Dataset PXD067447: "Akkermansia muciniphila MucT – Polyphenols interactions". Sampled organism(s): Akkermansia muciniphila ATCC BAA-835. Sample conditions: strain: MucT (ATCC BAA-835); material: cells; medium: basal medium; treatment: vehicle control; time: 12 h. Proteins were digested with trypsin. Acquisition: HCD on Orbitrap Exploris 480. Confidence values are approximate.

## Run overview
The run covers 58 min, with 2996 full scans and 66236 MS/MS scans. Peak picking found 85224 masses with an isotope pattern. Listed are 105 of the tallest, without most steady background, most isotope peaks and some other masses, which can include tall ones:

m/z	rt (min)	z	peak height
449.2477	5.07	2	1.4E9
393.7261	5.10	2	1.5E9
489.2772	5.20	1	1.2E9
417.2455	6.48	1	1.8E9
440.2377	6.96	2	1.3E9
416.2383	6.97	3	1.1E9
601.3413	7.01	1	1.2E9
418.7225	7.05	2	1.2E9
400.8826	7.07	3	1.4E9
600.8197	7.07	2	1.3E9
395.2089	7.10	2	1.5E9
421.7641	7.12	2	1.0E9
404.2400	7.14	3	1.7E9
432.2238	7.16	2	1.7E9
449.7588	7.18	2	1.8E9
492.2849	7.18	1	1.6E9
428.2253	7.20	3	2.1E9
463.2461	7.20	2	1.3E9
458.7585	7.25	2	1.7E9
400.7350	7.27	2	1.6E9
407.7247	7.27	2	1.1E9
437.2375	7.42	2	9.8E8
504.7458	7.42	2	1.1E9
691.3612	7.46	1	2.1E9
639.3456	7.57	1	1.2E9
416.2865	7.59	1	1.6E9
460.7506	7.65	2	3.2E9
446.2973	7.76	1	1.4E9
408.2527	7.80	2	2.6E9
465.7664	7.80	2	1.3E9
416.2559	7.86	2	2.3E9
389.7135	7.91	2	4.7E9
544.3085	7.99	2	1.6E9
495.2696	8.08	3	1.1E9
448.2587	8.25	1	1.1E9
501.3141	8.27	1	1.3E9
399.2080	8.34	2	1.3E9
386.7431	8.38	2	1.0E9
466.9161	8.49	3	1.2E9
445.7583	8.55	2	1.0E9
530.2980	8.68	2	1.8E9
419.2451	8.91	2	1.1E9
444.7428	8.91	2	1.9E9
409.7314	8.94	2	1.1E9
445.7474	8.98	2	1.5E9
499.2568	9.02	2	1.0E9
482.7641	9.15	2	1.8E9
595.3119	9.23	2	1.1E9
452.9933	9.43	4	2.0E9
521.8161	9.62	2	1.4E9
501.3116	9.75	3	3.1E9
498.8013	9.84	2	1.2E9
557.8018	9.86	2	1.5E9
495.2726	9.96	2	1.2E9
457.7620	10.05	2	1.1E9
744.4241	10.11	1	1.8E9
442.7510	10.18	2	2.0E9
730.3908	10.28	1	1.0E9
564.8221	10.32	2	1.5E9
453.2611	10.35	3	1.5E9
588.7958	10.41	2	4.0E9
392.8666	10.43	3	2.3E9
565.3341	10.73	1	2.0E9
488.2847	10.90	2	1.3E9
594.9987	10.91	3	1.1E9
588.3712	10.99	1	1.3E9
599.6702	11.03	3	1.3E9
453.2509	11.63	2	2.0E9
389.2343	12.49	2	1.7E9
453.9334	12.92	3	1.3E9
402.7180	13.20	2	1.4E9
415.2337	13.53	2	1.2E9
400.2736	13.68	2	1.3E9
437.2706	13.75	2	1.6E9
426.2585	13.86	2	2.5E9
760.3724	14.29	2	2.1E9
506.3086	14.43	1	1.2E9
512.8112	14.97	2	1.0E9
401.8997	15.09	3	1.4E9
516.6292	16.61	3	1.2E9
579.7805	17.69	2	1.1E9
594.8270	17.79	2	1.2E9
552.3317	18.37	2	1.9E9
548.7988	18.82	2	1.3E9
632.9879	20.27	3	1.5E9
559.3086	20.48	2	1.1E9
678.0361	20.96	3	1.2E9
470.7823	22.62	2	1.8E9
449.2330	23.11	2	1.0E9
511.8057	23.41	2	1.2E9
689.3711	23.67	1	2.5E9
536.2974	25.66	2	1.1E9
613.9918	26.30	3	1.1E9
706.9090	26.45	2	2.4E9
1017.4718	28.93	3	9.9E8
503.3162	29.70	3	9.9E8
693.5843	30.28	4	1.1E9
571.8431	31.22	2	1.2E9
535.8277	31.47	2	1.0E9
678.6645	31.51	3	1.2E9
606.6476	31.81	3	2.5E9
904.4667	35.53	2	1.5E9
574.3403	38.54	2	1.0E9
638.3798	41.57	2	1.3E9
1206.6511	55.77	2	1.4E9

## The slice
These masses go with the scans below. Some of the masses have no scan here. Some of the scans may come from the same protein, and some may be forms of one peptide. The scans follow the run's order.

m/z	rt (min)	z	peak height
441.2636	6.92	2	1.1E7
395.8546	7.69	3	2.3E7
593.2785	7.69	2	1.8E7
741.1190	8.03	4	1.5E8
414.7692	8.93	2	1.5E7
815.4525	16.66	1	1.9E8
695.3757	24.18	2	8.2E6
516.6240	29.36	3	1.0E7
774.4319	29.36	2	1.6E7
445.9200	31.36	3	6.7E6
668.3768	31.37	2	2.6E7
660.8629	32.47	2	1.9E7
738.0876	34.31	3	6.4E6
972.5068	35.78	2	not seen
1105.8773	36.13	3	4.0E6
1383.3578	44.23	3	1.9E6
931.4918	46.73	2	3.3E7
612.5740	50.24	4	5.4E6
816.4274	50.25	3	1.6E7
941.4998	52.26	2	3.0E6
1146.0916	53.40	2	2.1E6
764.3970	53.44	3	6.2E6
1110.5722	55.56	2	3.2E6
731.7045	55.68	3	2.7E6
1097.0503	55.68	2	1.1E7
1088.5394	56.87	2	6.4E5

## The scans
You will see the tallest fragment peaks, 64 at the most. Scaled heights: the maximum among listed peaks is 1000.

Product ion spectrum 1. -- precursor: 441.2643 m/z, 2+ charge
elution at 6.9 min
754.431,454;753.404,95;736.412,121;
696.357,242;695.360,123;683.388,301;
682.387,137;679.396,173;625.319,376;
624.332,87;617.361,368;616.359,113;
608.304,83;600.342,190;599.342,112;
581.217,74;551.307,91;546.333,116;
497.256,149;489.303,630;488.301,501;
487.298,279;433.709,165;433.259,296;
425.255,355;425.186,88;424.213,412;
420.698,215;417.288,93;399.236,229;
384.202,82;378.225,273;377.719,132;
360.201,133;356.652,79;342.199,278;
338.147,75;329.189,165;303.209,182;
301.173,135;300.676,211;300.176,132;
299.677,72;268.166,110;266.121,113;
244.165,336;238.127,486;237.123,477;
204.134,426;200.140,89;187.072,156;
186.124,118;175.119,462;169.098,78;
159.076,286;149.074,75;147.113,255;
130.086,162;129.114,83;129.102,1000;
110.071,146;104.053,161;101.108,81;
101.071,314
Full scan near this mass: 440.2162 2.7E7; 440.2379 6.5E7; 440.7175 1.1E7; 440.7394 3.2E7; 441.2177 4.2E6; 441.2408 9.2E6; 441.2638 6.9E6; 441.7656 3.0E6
Match: KAHELVGK
Chance of being right: 0.90
From: Argininosuccinate lyase (argH, B2UQD9)
Fragment assignments: {"129.10": "y1-H2O+", "204.13": "y2+", "147.11": "y1+", "130.09": "y1-NH3+", "110.07": "Imm-H", "682.39": "y6+", "736.41": "y7-NH3+", "186.12": "y2-H2O+", "200.14": "b2+", "101.11": "a1+"}

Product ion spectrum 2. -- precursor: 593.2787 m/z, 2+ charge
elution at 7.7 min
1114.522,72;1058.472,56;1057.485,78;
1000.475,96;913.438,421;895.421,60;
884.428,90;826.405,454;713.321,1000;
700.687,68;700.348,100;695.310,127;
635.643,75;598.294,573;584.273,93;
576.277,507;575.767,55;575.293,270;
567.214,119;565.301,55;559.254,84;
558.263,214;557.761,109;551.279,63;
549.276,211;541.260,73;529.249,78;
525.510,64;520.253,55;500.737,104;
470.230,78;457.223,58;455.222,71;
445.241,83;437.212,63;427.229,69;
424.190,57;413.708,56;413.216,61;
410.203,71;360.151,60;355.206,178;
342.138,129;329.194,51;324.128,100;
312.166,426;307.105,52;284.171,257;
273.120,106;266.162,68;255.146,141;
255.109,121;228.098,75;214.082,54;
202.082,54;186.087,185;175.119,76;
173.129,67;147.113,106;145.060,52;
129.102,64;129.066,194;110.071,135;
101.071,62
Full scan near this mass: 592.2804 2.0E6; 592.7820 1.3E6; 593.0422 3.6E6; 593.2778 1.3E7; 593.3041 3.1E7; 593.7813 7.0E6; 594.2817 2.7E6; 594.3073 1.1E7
Match: AGGSSLDGADAHK
Chance of being right: 0.99
From: ATP synthase gamma chain (atpG, B2UNX5)
Fragment assignments: {"713.32": "y7+", "598.29": "y6+", "826.41": "y8+", "913.44": "y9+", "284.17": "y2+", "129.07": "b2+", "186.09": "b3+", "355.21": "y3+", "110.07": "Imm-H", "342.14": "b5-H2O+", "695.31": "y7-H2O+", "255.11": "b4-H2O+", "557.76": "y12++", "273.12": "b4+", "147.11": "y1+", "500.74": "y10++", "324.13": "DAH internal", "1000.48": "y10+", "584.27": "parent-H2O++", "529.25": "y11++", "1057.49": "y11+", "470.23": "y4+", "1114.52": "y12+", "455.22": "b6-H2O+", "266.16": "y2-H2O+", "129.10": "y1-H2O+", "101.07": "a2+", "895.42": "y9-H2O+", "360.15": "b5+", "457.22": "y9++", "413.71": "y8++", "202.08": "GGS internal", "145.06": "GS internal"}

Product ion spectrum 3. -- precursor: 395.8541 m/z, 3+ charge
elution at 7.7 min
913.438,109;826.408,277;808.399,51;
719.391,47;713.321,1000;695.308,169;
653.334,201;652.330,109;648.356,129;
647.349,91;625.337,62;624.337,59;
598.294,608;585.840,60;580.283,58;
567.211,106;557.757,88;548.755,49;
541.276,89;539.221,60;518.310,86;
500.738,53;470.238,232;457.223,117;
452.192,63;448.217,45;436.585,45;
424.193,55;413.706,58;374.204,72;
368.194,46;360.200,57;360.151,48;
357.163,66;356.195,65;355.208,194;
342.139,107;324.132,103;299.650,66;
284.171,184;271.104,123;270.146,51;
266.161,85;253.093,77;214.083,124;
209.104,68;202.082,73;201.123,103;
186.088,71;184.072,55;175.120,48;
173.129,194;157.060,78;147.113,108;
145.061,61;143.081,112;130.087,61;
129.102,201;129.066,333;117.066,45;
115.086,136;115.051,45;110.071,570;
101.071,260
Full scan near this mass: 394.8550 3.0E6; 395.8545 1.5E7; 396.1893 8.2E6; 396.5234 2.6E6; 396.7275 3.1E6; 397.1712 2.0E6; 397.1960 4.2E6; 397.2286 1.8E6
The same neutral mass as scan 2, at another charge and at about the same time. Shared peaks include scan 2's y6+, y7+, y8+, y8++, y9+, y9++, y10++ and y12++.
Match: AGGSSLDGADAHK
Chance of being right: 0.99
From: ATP synthase gamma chain (atpG, B2UNX5)
Fragment assignments: {"713.32": "y7+", "598.29": "y6+", "110.07": "Imm-H", "129.07": "b2+", "826.41": "y8+", "101.07": "a2+", "470.24": "y4+", "129.10": "y1-H2O+", "355.21": "y3+", "173.13": "SL-CO internal", "284.17": "y2+", "695.31": "y7-H2O+", "457.22": "y9++", "913.44": "y9+", "147.11": "y1+", "342.14": "b5-H2O+", "324.13": "DAH internal", "201.12": "SL internal", "541.28": "y5+", "557.76": "y12++", "266.16": "y2-H2O+", "202.08": "GGS internal", "186.09": "b3+", "209.10": "AH internal", "299.65": "y6++", "357.16": "y7++", "145.06": "GS internal", "130.09": "y1-NH3+", "580.28": "y6-H2O+", "413.71": "y8++", "184.07": "GGS-H2O internal", "500.74": "y10++", "808.40": "y8-H2O+", "548.76": "y12-H2O++", "360.15": "b5+", "117.07": "GS-CO internal", "115.05": "GG internal", "448.22": "y9-H2O++"}

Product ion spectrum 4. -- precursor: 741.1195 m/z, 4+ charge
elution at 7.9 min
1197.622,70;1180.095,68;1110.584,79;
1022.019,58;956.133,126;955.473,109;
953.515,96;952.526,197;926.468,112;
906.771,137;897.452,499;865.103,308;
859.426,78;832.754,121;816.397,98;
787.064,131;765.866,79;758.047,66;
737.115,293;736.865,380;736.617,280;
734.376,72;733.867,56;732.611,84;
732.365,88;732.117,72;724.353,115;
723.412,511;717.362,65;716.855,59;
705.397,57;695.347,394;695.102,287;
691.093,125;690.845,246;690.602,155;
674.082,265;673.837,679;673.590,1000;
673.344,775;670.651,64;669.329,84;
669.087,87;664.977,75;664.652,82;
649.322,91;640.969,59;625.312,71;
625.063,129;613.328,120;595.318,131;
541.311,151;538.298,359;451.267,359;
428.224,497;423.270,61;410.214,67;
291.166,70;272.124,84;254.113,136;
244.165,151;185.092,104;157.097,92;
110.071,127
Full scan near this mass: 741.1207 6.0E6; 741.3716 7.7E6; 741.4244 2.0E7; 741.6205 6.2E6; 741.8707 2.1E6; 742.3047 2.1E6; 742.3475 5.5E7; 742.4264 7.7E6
Match: unassigned

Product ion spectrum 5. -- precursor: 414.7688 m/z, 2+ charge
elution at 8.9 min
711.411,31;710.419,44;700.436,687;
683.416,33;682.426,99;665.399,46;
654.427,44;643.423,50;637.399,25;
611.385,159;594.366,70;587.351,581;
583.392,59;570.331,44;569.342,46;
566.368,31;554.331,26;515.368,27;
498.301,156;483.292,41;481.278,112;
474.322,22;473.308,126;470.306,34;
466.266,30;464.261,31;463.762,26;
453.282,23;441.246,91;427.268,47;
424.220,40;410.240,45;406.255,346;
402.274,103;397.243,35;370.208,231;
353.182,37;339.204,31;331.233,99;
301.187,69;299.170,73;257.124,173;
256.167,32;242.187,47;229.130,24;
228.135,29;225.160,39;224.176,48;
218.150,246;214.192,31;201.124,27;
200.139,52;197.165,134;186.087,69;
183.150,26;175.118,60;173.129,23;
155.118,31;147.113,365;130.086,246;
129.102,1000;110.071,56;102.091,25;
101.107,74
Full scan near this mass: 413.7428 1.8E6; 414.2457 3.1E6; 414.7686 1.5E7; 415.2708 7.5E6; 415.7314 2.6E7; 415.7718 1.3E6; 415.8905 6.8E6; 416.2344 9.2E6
Match: KLNAALAK
Chance of being right: 0.99
From: ATP synthase gamma chain (atpG, B2UNX5)
Fragment assignments: {"129.10": "y1-H2O+", "700.44": "y7+", "587.35": "y6+", "147.11": "y1+", "406.26": "parent-NH3++", "130.09": "y1-NH3+", "218.15": "y2+", "370.21": "LNAA internal", "257.12": "NAA internal", "611.39": "b6+", "498.30": "b5+", "473.31": "y5+", "481.28": "b5-NH3+", "402.27": "y4+", "682.43": "b7+", "331.23": "y3+", "101.11": "a1+", "299.17": "LNA internal", "594.37": "b6-NH3+", "186.09": "NA internal", "583.39": "a6+", "200.14": "y2-H2O+", "224.18": "b2-H2O+", "427.27": "b4+", "242.19": "b2+", "665.40": "b7-NH3+", "410.24": "b4-NH3+", "654.43": "a7+", "570.33": "y6-NH3+", "225.16": "b2-NH3+", "470.31": "a5+", "683.42": "y7-NH3+", "256.17": "AAL internal", "214.19": "a2+", "339.20": "b3-NH3+", "228.14": "LN internal", "201.12": "y2-NH3+"}

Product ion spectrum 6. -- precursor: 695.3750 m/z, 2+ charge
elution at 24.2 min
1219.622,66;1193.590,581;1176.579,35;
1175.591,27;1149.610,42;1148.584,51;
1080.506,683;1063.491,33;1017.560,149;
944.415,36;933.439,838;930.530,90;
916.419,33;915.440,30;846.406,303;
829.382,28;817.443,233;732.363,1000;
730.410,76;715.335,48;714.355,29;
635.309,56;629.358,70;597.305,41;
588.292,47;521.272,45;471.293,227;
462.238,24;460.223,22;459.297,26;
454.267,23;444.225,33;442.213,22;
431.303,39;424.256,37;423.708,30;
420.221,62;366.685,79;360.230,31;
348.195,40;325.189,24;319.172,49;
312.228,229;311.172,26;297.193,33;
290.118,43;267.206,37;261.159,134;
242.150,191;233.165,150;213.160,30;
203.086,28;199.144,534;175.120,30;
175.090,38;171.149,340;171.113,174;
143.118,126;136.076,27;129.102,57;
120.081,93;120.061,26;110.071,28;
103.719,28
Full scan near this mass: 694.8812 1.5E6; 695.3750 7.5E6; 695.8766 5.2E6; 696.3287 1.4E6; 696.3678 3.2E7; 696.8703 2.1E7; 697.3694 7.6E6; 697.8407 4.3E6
Match: AVAMSISTGTPLNK
Chance of being right: 0.99
From: Argininosuccinate lyase (argH, B2UQD9)
Fragment assignments: {"817.44": "y8+", "471.29": "y4+", "242.15": "b3+", "171.11": "b2+", "1017.56": "y10+", "261.16": "y2+", "143.12": "a2+", "930.53": "y9+", "730.41": "y7+", "629.36": "y6+", "1219.62": "y12+", "129.10": "y1-H2O+", "1148.58": "y11+", "290.12": "AMS internal", "325.19": "PLN internal", "454.27": "y4-NH3+", "442.21": "b5-H2O+", "460.22": "b5+"}
Further peaks fit a co-eluting peptide: VVLFSNPNTTSGR/2 at m/z 696.37, with y1+ 175.12, b2+ 199.14, b3+ 312.23, y3+ 319.17, y4+ 420.22, b4+ 459.30, y5+ 521.27, y6+ 635.31, y7+ 732.36, y8+ 846.41, y9+ 933.44, y10+ 1080.51, y11+ 1193.59

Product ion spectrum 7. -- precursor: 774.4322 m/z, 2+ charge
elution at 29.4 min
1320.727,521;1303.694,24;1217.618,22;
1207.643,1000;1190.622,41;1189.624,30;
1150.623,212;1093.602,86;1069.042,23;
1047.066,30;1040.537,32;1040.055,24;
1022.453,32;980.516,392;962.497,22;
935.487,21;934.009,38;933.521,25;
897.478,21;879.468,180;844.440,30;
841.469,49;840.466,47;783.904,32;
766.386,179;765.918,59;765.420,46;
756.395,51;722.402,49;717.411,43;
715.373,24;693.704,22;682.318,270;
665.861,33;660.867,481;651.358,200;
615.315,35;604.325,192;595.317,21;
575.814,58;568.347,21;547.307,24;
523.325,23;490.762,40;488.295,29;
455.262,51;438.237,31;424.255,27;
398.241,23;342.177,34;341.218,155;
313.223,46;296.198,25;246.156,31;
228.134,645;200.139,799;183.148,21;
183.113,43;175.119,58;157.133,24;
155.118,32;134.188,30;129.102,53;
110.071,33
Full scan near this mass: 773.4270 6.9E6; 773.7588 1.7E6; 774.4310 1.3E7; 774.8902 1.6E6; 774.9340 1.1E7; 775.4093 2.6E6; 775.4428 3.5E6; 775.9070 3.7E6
Match: NIIGGLTLDYNKAR
Chance of being right: 0.99
From: ATP synthase gamma chain (atpG, B2UNX5)
Fragment assignments: {"1207.64": "y11+", "200.14": "a2+", "228.13": "b2+", "1320.73": "y12+", "660.87": "y12++", "980.52": "y8+", "1150.62": "y10+", "651.36": "y5+", "604.33": "y11++", "879.47": "y7+", "766.39": "y6+", "341.22": "b3+", "1093.60": "y9+", "765.92": "parent-NH3++", "175.12": "y1+", "575.81": "y10++", "455.26": "b5+", "313.22": "a3+", "765.42": "parent-H2O++", "717.41": "y13++", "1190.62": "y11-NH3+", "490.76": "y8++", "438.24": "b5-NH3+", "246.16": "y2+", "1189.62": "y11-H2O+", "488.30": "y4+", "547.31": "y9++", "1303.69": "y12-NH3+", "398.24": "b4+", "962.50": "y8-H2O+", "595.32": "y11-H2O++", "568.35": "b6+"}

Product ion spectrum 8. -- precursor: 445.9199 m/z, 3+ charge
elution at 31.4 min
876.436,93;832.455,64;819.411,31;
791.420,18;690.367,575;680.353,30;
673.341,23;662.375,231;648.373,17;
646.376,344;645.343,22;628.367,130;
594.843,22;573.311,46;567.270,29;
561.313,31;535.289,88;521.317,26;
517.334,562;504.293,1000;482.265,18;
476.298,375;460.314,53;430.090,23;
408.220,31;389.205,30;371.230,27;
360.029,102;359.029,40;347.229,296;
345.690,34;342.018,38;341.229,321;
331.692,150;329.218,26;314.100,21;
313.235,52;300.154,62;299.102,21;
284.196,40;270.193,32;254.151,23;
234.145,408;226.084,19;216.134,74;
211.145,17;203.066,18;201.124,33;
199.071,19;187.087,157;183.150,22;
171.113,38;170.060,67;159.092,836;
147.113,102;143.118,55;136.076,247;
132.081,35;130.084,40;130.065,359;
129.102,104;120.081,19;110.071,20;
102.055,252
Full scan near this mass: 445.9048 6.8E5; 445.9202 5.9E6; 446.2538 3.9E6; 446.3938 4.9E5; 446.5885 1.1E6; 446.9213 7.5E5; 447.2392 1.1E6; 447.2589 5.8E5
Match: RIAYWEGILSK
Chance of being right: 0.99
From: Argininosuccinate lyase (argH, B2UQD9)
Fragment assignments: {"504.29": "b4+", "159.09": "Imm-W", "690.37": "b5+", "517.33": "y5+", "234.15": "y2+", "476.30": "a4+", "646.38": "y6+", "341.23": "b3+", "347.23": "y3+", "102.06": "Imm-E", "136.08": "Imm-Y", "662.38": "a5+", "628.37": "y6-H2O+", "129.10": "y1-H2O+", "147.11": "y1+", "876.44": "b7+", "216.13": "y2-H2O+", "832.46": "y7+", "300.15": "EGI internal", "143.12": "GI-CO internal", "460.31": "y4+", "313.24": "a3+", "284.20": "GIL internal", "130.08": "y1-NH3+", "171.11": "GI internal", "345.69": "b5++", "201.12": "LS internal", "270.19": "b2+", "408.22": "y7-NH3++", "819.41": "b6+", "371.23": "GILS internal", "329.22": "y3-H2O+", "673.34": "b5-NH3+", "791.42": "a6+"}

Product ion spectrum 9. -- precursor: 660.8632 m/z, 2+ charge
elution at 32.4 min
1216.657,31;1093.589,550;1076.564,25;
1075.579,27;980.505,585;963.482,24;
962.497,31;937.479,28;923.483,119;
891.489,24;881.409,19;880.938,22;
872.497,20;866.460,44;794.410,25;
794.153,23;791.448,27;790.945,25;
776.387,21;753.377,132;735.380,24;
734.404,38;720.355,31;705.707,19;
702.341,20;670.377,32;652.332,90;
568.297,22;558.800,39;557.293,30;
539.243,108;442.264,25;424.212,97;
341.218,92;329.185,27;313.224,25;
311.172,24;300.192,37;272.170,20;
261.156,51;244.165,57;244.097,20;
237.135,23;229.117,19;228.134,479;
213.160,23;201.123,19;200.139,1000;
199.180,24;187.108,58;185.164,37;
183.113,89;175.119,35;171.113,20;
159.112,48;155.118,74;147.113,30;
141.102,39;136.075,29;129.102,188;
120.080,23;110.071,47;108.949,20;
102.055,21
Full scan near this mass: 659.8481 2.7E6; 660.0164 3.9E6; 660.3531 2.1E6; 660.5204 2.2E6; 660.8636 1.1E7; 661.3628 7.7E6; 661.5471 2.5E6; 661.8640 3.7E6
Relative to scan 7, the neutral mass is about 227.14 Da lighter. Recurring here: that scan's b2+ and b3+. Moved by the same mass: that scan's y4+ to 261.16 (y2+ here), y6+ to 539.24 (y4+ here), y7+ to 652.33 (y5+ here), y8+ to 753.38 (y6+ here), y9+ to 866.46 (y7+ here).
Match: NIIGGLTLDYNK
Chance of being right: 0.99
From: ATP synthase gamma chain (atpG, B2UNX5)
Fragment assignments: {"200.14": "a2+", "980.51": "y9+", "1093.59": "y10+", "228.13": "b2+", "129.10": "y1-H2O+", "753.38": "y6+", "923.48": "y8+", "539.24": "y4+", "341.22": "b3+", "652.33": "y5+", "261.16": "y2+", "866.46": "y7+", "962.50": "y9-H2O+", "147.11": "y1+", "136.08": "Imm-Y", "1075.58": "y10-H2O+", "1076.56": "y10-NH3+", "313.22": "a3+", "963.48": "y9-NH3+", "171.11": "IG internal", "201.12": "LD-CO internal", "229.12": "LD internal"}

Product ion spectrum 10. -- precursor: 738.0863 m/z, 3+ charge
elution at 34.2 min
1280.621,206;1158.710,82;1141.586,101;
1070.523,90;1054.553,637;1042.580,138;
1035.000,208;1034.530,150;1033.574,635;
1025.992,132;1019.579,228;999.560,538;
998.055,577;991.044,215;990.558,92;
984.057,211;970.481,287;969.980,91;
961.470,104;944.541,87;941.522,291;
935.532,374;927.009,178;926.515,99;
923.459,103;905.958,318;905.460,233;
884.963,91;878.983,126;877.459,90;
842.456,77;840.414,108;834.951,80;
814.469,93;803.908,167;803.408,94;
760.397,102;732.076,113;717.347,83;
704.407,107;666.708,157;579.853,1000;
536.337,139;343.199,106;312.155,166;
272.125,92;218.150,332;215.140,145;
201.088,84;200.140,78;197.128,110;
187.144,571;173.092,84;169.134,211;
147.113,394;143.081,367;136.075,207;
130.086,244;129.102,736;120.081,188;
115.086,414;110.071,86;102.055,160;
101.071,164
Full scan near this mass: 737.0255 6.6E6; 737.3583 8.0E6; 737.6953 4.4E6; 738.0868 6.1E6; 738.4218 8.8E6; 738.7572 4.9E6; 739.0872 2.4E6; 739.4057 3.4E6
Match: none found

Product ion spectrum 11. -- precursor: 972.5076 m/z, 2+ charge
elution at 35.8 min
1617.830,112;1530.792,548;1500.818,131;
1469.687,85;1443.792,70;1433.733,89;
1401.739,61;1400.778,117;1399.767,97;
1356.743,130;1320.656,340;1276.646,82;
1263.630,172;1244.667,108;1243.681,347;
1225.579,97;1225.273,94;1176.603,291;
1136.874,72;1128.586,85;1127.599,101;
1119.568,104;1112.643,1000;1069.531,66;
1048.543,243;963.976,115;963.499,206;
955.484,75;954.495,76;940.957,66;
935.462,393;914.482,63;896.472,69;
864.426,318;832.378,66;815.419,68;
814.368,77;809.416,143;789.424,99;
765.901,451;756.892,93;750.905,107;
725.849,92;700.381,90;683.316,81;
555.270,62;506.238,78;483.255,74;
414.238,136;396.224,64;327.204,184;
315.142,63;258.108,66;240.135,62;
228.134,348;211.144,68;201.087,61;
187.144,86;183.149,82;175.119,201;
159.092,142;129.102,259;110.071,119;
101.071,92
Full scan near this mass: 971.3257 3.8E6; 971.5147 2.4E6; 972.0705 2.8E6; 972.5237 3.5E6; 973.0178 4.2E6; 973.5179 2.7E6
Match: LNVSPLGSGAIAGSTICLDR
Chance of being right: 0.90
From: Argininosuccinate lyase (argH, B2UQD9)
Fragment assignments: {"1530.79": "y16+", "765.90": "y16++", "935.46": "y9+", "228.13": "b2+", "1320.66": "y14+", "864.43": "y8+", "1176.60": "y12+", "1048.54": "y10+", "963.50": "parent-H2O++", "175.12": "y1+", "327.20": "b3+", "1263.63": "y13+", "809.42": "y17++", "414.24": "b4+", "1617.83": "y17+", "756.89": "y16-H2O++", "1433.73": "y15+", "183.15": "PL-CO internal", "506.24": "y4+", "483.26": "PLGSGA internal", "211.14": "PL internal", "396.22": "b4-H2O+"}

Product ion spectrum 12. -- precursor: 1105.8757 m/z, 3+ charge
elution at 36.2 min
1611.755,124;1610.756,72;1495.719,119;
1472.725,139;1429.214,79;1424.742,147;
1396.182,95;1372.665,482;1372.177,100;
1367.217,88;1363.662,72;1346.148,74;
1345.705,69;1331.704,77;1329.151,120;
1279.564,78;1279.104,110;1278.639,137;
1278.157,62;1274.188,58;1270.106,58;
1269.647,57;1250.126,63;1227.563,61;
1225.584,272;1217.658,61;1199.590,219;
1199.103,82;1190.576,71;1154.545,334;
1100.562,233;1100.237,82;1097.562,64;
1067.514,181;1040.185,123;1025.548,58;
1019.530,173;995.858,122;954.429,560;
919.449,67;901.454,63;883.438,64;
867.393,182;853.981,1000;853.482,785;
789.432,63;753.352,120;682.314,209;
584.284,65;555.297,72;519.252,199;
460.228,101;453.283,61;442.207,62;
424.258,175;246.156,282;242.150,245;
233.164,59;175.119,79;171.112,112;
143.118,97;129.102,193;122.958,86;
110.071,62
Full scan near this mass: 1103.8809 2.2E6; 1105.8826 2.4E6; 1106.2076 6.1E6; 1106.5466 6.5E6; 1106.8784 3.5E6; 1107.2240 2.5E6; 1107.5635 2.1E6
Relative to scan 6, this peptide measures about 1925.87 Da heavier. The peaks in common include that scan's b2+, b3+ and b5+.
Match: AVAMSISTGTPLNKLSDEQFASISNAYGTDAR
Chance of being right: 0.99
From: Argininosuccinate lyase (argH, B2UQD9)
Fragment assignments: {"954.43": "y9+", "1372.67": "y13+", "1154.55": "y11+", "246.16": "y2+", "1225.58": "y12+", "242.15": "b3+", "682.31": "y6+", "519.25": "y5+", "867.39": "y8+", "1067.51": "y10+", "1611.76": "y15-H2O+", "753.35": "y7+", "171.11": "b2+", "460.23": "b5+", "1372.18": "y26++", "143.12": "a2+", "1199.10": "y22++", "175.12": "y1+", "555.30": "b6-H2O+", "1363.66": "y26-NH3++", "1190.58": "y22-NH3++", "919.45": "b10+", "901.45": "b10-H2O+", "442.21": "b5-H2O+", "453.28": "PLNK internal"}

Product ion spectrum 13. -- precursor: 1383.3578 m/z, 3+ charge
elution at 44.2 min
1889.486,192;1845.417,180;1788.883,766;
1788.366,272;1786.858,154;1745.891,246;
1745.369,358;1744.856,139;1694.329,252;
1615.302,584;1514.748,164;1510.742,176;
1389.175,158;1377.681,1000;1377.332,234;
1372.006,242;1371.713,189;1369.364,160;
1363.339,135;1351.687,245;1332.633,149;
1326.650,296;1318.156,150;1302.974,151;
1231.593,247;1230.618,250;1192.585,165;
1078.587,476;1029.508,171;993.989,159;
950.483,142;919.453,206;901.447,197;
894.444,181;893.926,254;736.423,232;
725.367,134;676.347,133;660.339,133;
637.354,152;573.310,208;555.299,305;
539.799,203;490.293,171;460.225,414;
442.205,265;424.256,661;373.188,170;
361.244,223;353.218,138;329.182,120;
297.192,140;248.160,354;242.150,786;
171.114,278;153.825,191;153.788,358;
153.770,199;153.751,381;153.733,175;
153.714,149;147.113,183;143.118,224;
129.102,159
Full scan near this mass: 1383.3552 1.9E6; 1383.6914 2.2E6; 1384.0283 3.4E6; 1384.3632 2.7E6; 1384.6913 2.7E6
Compared with scan 12, the neutral mass is about 832.45 Da heavier. Shared peaks include scan 12's b2+, b3+, b5+ and b10+. Shifted by that mass, divided by the ion's charge: that scan's y2+ to 1078.59 (y9+ here), y5+ to 1351.69 (y12+ here), y6+ to 1514.75 (y13+ here), y9+ to 1786.86 (y16+ here), y22++ to 1615.30 (y29++ here).
Match: AVAMSISTGTPLNKLSDEQFASISNAYGTDARDVFELTK
Chance of being right: 0.99
From: Argininosuccinate lyase (argH, B2UQD9)
Fragment assignments: {"1377.68": "parent-NH3+++", "242.15": "b3+", "1615.30": "y29++", "1078.59": "y9+", "460.23": "b5+", "1745.37": "y32++ iso1", "248.16": "y2+", "555.30": "b6-H2O+", "1326.65": "y37+++", "171.11": "b2+", "1788.37": "y33++", "442.21": "b5-H2O+", "893.93": "y16++", "1694.33": "y31++", "1231.59": "y22++", "1351.69": "y12+", "1377.33": "parent-H2O+++", "736.42": "y6+", "143.12": "a2+", "361.24": "y3+", "573.31": "b6+", "919.45": "b10+", "539.80": "y9++", "901.45": "b10-H2O+", "1371.71": "b14+", "147.11": "y1+", "490.29": "y4+", "1029.51": "y19++", "373.19": "b4+", "1514.75": "y13+", "129.10": "y1-H2O+", "993.99": "y18++", "1389.18": "y25++", "1786.86": "y16+", "637.35": "y5+", "1302.97": "y36+++", "1332.63": "y24++", "950.48": "y17++", "1744.86": "y32++", "676.35": "y12++", "660.34": "b7+"}

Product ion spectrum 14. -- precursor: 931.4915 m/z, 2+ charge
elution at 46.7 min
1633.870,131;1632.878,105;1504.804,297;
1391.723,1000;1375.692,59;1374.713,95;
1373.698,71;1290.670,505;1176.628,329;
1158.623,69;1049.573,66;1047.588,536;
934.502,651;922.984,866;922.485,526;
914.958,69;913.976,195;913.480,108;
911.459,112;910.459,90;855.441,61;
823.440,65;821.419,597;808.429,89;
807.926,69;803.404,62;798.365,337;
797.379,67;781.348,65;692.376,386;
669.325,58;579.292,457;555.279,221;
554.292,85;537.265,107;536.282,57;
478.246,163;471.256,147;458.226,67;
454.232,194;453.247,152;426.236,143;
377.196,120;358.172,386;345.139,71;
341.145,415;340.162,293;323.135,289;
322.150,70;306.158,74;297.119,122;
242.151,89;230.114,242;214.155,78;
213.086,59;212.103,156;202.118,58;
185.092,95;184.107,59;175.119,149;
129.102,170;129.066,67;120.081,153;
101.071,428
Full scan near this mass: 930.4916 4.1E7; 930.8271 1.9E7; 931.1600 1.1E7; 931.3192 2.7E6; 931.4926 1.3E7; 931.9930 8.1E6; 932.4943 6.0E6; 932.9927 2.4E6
Match: QTQITNELLEITTAMR
Chance of being right: 0.99
From: ATP synthase gamma chain (atpG, B2UNX5)
Fragment assignments: {"1391.72": "y12+", "922.98": "parent-H2O++ iso1", "934.50": "y8+", "821.42": "y7+", "1047.59": "y9+", "922.49": "parent-H2O++", "1290.67": "y11+", "579.29": "y5+", "101.07": "a1+", "341.15": "b3-NH3+", "692.38": "y6+", "358.17": "b3+", "798.37": "b7-NH3+", "1176.63": "y10+", "1504.80": "y13+", "340.16": "b3-H2O+", "230.11": "b2+", "555.28": "b5-NH3+", "454.23": "b4-NH3+", "478.25": "y4+", "212.10": "b2-H2O+", "453.25": "b4-H2O+", "175.12": "y1+", "471.26": "b4+", "377.20": "y3+", "1374.71": "y12-H2O+ iso1", "910.46": "b8-H2O+", "242.15": "QI internal", "808.43": "y14-NH3++", "554.29": "b5-H2O+", "214.16": "QI-CO internal", "306.16": "y2+", "345.14": "TNE internal", "1373.70": "y12-H2O+", "807.93": "y14-H2O++", "1158.62": "y10-H2O+", "797.38": "b7-H2O+", "458.23": "ITNE internal", "803.40": "y7-H2O+", "213.09": "b2-NH3+", "669.33": "b6-NH3+", "202.12": "a2+"}

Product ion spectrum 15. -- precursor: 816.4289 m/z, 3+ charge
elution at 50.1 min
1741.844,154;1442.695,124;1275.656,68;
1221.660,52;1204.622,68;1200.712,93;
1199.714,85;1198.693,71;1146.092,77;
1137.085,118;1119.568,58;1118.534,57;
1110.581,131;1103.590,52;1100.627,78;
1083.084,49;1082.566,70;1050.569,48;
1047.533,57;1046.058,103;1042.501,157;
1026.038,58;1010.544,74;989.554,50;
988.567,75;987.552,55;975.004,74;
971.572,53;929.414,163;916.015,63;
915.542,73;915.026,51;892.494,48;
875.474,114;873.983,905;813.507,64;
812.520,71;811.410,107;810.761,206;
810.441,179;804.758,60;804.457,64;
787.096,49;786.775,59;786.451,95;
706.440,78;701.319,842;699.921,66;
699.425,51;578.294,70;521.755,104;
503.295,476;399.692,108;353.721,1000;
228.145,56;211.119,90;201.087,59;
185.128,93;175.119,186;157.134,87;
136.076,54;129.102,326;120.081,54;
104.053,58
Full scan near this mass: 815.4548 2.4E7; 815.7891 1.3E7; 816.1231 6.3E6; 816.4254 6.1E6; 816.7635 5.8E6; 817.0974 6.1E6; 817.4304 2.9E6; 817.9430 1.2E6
Match: AREAASDPMLLATDLADYLVRR
Chance of being right: 0.99
From: Argininosuccinate lyase (argH, B2UQD9)
Fragment assignments: {"353.72": "y5++", "873.98": "y15++", "701.32": "b7+", "503.30": "y8++", "810.76": "parent-NH3+++", "175.12": "y1+", "929.41": "b9+", "1042.50": "b10+", "1741.84": "b17+", "1110.58": "y20++", "1442.70": "b14+", "1137.09": "b21++", "875.47": "y7-NH3+", "399.69": "b8++", "521.76": "b10++", "1046.06": "y19++", "185.13": "LA internal", "211.12": "b2-NH3+", "157.13": "LA-CO internal", "706.44": "y5+", "988.57": "y8-NH3+", "975.00": "y17++", "1010.54": "y18++", "578.29": "b11++", "1275.66": "y11-NH3+", "1204.62": "y10-NH3+", "201.09": "EA internal", "104.05": "Imm-M", "228.15": "b2+", "136.08": "Imm-Y", "1103.59": "y9-NH3+", "1221.66": "y10+", "892.49": "y7+"}

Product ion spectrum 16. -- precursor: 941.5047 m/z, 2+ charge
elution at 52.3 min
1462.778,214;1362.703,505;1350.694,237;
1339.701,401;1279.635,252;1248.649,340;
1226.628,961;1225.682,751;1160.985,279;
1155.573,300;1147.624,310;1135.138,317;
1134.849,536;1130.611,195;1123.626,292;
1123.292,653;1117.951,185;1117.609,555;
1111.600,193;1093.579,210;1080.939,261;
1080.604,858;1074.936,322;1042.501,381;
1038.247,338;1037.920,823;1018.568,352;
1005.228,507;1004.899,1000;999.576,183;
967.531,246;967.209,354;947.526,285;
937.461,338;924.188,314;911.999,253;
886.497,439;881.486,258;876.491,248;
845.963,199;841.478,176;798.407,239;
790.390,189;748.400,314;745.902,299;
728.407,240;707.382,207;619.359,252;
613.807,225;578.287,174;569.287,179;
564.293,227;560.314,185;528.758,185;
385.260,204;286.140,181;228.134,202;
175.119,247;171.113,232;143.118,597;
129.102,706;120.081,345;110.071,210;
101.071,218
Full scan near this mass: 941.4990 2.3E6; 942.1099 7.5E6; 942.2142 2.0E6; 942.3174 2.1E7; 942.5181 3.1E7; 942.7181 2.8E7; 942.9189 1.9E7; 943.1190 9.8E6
Match: no peptide assigned

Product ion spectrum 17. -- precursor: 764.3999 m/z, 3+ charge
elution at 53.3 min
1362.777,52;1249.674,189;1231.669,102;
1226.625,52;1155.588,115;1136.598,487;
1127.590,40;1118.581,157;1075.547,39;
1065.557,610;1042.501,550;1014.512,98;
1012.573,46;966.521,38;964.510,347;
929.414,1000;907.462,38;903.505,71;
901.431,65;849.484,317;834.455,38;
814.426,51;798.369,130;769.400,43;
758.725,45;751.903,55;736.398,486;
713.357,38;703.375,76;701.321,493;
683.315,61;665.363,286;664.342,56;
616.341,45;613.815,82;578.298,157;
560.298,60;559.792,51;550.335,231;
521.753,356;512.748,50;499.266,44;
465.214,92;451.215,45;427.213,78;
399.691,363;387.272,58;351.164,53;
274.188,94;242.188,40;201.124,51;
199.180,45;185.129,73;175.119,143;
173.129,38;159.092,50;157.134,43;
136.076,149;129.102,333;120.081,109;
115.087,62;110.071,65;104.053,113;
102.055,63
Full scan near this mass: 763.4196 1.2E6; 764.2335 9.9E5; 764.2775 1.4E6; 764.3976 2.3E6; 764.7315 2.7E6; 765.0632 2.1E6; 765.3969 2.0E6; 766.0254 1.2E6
Compared with scan 15, this peptide measures about 156.09 Da lighter. Recurring here: scan 15's b7+, b8++, b9+, b10+, b10++, b11++ and y1+. Shifted by that mass: that scan's y7+ to 736.40 (y6+ here), y10+ to 1065.56 (y9+ here).
Match: AREAASDPMLLATDLADYLVR
Chance of being right: 0.90
From: Argininosuccinate lyase (argH, B2UQD9)
Fragment assignments: {"929.41": "b9+", "1065.56": "y9+", "1042.50": "b10+", "701.32": "b7+", "1136.60": "y10+", "736.40": "y6+", "399.69": "b8++", "521.75": "b10++", "964.51": "y8+", "849.48": "y7+", "665.36": "y5+", "550.34": "y4+", "1249.67": "y11+", "578.30": "b11++", "1118.58": "y10-H2O+", "136.08": "Imm-Y", "175.12": "y1+", "798.37": "b8+", "1155.59": "b11+", "104.05": "Imm-M", "1231.67": "y11-H2O+", "274.19": "y2+", "465.21": "b9++", "613.82": "b12++", "185.13": "LA internal", "102.06": "Imm-E", "683.32": "b7-H2O+", "560.30": "y10-H2O++ iso1", "387.27": "y3+", "664.34": "b13++", "351.16": "b7++", "1226.63": "b12+", "1362.78": "y12+", "559.79": "y10-H2O++", "512.75": "b10-H2O++", "758.73": "parent-NH3+++", "616.34": "y11-H2O++", "499.27": "b5+", "157.13": "LA-CO internal", "1127.59": "a11+"}

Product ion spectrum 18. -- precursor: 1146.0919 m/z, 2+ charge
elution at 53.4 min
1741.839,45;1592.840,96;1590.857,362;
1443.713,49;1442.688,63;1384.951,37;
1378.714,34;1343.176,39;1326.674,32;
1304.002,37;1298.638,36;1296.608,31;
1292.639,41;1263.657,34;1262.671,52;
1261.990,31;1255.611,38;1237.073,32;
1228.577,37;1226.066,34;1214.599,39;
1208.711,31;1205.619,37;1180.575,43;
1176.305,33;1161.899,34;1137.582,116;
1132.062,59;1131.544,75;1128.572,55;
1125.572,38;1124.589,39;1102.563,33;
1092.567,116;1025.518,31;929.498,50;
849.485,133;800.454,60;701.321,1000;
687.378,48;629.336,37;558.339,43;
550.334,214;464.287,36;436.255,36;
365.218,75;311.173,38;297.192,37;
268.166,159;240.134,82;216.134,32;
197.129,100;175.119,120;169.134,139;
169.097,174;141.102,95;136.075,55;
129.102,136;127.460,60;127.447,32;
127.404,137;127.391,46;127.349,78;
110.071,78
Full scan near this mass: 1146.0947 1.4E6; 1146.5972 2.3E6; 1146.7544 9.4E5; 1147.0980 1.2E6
The same neutral mass as scan 17, in a different charge state and at about the same time. Recurring here: that scan's b7+, y1+, y4+ and y7+.
Match: AREAASDPMLLATDLADYLVR
Chance of being right: 0.60
From: Argininosuccinate lyase (argH, B2UQD9), if the peptide is right
Fragment assignments: {"701.32": "b7+", "1590.86": "y14+", "550.33": "y4+", "849.49": "y7+", "175.12": "y1+", "1137.58": "parent-NH3++", "1442.69": "b14+", "136.08": "Imm-Y", "1741.84": "b17+"}

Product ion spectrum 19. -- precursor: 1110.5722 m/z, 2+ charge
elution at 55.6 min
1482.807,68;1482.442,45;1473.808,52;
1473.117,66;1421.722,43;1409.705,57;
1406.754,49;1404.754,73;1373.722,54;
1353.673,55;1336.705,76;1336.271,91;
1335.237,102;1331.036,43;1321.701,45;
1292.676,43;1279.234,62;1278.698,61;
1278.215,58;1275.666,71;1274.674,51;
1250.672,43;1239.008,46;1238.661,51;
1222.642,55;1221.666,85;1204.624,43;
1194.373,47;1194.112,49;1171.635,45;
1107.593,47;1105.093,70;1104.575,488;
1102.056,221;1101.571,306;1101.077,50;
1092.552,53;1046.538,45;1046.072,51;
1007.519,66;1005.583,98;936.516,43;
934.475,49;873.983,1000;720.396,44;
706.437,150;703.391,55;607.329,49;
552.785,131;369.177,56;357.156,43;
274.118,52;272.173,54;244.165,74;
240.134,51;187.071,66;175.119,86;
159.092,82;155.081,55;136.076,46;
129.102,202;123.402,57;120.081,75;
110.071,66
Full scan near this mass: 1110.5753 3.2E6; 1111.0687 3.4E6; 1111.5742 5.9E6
Against scan 15, this peptide measures about 227.14 Da lighter. Shared peaks include that scan's y1+, y5+, y10+ and y15++.
Match: EAASDPMLLATDLADYLVRR
Chance of being right: 0.90
From: Argininosuccinate lyase (argH, B2UQD9)
Fragment assignments: {"873.98": "y15++", "1101.57": "parent-H2O++", "1102.06": "parent-NH3++", "706.44": "y5+", "1005.58": "y8+", "175.12": "y1+", "1221.67": "y10+", "1275.67": "y11-NH3+", "703.39": "y12++", "1274.67": "y11-H2O+", "136.08": "Imm-Y", "1204.62": "y10-NH3+"}

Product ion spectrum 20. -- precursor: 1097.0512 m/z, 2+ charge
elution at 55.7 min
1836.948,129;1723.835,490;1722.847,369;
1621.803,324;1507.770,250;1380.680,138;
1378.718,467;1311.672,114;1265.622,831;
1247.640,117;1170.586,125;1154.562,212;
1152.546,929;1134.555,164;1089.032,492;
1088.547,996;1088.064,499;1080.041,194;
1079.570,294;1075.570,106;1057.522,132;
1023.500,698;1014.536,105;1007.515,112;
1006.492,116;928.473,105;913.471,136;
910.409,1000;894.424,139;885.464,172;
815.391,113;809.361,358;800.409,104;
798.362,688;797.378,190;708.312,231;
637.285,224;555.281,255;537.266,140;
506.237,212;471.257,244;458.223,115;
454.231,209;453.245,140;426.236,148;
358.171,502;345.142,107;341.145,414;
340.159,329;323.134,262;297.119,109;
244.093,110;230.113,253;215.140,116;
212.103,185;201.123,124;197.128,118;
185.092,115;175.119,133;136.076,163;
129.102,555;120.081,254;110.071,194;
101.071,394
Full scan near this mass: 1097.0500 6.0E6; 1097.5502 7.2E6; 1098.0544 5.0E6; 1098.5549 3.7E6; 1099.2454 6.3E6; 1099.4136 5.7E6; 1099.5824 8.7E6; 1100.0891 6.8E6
Compared with scan 14, the neutral mass is about 331.12 Da heavier. Shared peaks include scan 14's b2+, b3+ and b4+. Shifted by that mass: that scan's y1+ to 506.24 (y4+ here), y2+ to 637.29 (y5+ here), y3+ to 708.31 (y6+ here), y4+ to 809.36 (y7+ here), y5+ to 910.41 (y8+ here).
Match: QTQITNELLEITTAMRAME
Chance of being right: 0.99
From: ATP synthase gamma chain (atpG, B2UNX5)
Fragment assignments: {"910.41": "y8+", "1088.55": "parent-NH3++", "1152.55": "y10+", "1265.62": "y11+", "1023.50": "y9+", "798.36": "b7-NH3+", "358.17": "b3+", "1088.06": "parent-H2O++", "1378.72": "y12+", "341.15": "b3-NH3+", "101.07": "a1+", "1722.85": "y15+", "809.36": "y7+", "340.16": "b3-H2O+", "1621.80": "y14+", "555.28": "b5-NH3+", "230.11": "b2+", "1507.77": "y13+", "471.26": "b4+", "708.31": "y6+", "637.29": "y5+", "506.24": "y4+", "454.23": "b4-NH3+", "797.38": "b7-H2O+", "212.10": "b2-H2O+", "453.25": "b4-H2O+", "913.47": "b16-H2O++", "1170.59": "b10+", "197.13": "IT-H2O internal", "215.14": "IT internal", "458.22": "ITNE internal", "815.39": "b7+", "244.09": "NE internal", "345.14": "TNE internal", "1014.54": "b18-H2O++", "928.47": "b8+"}

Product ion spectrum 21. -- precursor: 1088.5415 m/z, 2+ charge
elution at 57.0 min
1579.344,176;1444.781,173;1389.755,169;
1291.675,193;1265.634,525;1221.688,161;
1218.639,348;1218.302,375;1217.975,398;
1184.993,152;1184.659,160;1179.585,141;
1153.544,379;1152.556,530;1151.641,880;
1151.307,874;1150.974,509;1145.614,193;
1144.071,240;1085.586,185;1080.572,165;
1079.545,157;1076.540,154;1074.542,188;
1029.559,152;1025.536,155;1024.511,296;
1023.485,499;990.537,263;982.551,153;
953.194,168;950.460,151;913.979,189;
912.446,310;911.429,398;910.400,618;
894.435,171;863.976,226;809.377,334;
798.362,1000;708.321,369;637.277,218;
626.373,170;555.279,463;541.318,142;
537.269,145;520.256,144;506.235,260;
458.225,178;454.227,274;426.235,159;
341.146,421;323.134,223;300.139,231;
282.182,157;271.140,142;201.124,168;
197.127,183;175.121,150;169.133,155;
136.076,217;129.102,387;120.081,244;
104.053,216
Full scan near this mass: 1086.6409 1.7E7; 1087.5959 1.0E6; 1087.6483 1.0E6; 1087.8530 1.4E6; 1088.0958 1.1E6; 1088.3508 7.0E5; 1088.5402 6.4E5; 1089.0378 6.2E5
Against scan 20, this peptide measures about 17.02 Da lighter. The peaks in common include that scan's y4+, y5+, y6+, y7+, y8+, y9+, y10+ and y11+. Shifted by that mass: that scan's b3+ to 341.15, b4+ to 454.23, b7+ to 798.36.
Match: [Gln->pyro-Glu]-QTQITNELLEITTAMRAME
Chance of being right: 0.99
From: ATP synthase gamma chain (atpG, B2UNX5)
Fragment assignments: {"798.36": "b7+", "910.40": "y8+", "1152.56": "y10+", "1265.63": "y11+", "1023.49": "y9+", "555.28": "b5+", "341.15": "b3+", "911.43": "b8+", "708.32": "y6+", "809.38": "y7+", "1024.51": "b9+", "454.23": "b4+", "506.24": "y4+", "323.13": "b3-H2O+", "637.28": "y5+", "104.05": "Imm-M", "913.98": "b16++", "458.23": "ITNE internal", "894.44": "b8-NH3+", "426.24": "a4+", "1079.55": "parent-H2O++", "537.27": "b5-H2O+"}

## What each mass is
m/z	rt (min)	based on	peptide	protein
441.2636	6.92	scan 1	KAHELVGK	argH
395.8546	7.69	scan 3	AGGSSLDGADAHK	atpG
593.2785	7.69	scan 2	AGGSSLDGADAHK	atpG
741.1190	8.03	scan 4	unassigned	-
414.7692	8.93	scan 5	KLNAALAK	atpG
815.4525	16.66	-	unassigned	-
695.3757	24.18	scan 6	AVAMSISTGTPLNK	argH
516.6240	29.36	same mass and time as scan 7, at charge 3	NIIGGLTLDYNKAR	atpG
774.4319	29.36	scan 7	NIIGGLTLDYNKAR	atpG
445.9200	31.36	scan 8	RIAYWEGILSK	argH
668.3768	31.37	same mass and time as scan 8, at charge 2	RIAYWEGILSK	argH
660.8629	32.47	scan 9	NIIGGLTLDYNK	atpG
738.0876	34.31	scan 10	unassigned	-
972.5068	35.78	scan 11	LNVSPLGSGAIAGSTICLDR	argH
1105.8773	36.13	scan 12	AVAMSISTGTPLNKLSDEQFASISNAYGTDAR	argH
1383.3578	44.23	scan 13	AVAMSISTGTPLNKLSDEQFASISNAYGTDARDVFELTK	argH
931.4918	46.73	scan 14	QTQITNELLEITTAMR	atpG
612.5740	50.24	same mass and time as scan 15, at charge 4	AREAASDPMLLATDLADYLVRR	argH
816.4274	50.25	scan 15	AREAASDPMLLATDLADYLVRR	argH
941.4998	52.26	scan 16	unassigned	-
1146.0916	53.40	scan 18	AREAASDPMLLATDLADYLVR (uncertain)	argH, if the peptide is right
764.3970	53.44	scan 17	AREAASDPMLLATDLADYLVR	argH
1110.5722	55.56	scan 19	EAASDPMLLATDLADYLVRR	argH
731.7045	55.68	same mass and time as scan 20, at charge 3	QTQITNELLEITTAMRAME	atpG
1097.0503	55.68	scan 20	QTQITNELLEITTAMRAME	atpG
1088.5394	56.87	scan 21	[Gln->pyro-Glu]-QTQITNELLEITTAMRAME	atpG

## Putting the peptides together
- Scans 1, 6, 8, 11, 12, 13, 15, 17 and 19: 9 peptides of Argininosuccinate lyase (argH, B2UQD9). These scans cover residues 190-209, 356-377, 383-429 and 448-458 of its 458 residues. Scan 18 may belong here too.
- Scans 2, 3, 5, 7, 9, 14, 20 and 21: 6 peptides of ATP synthase gamma chain (atpG, B2UNX5). These scans cover residues 114-121, 194-206 and 258-290 of its 290 residues.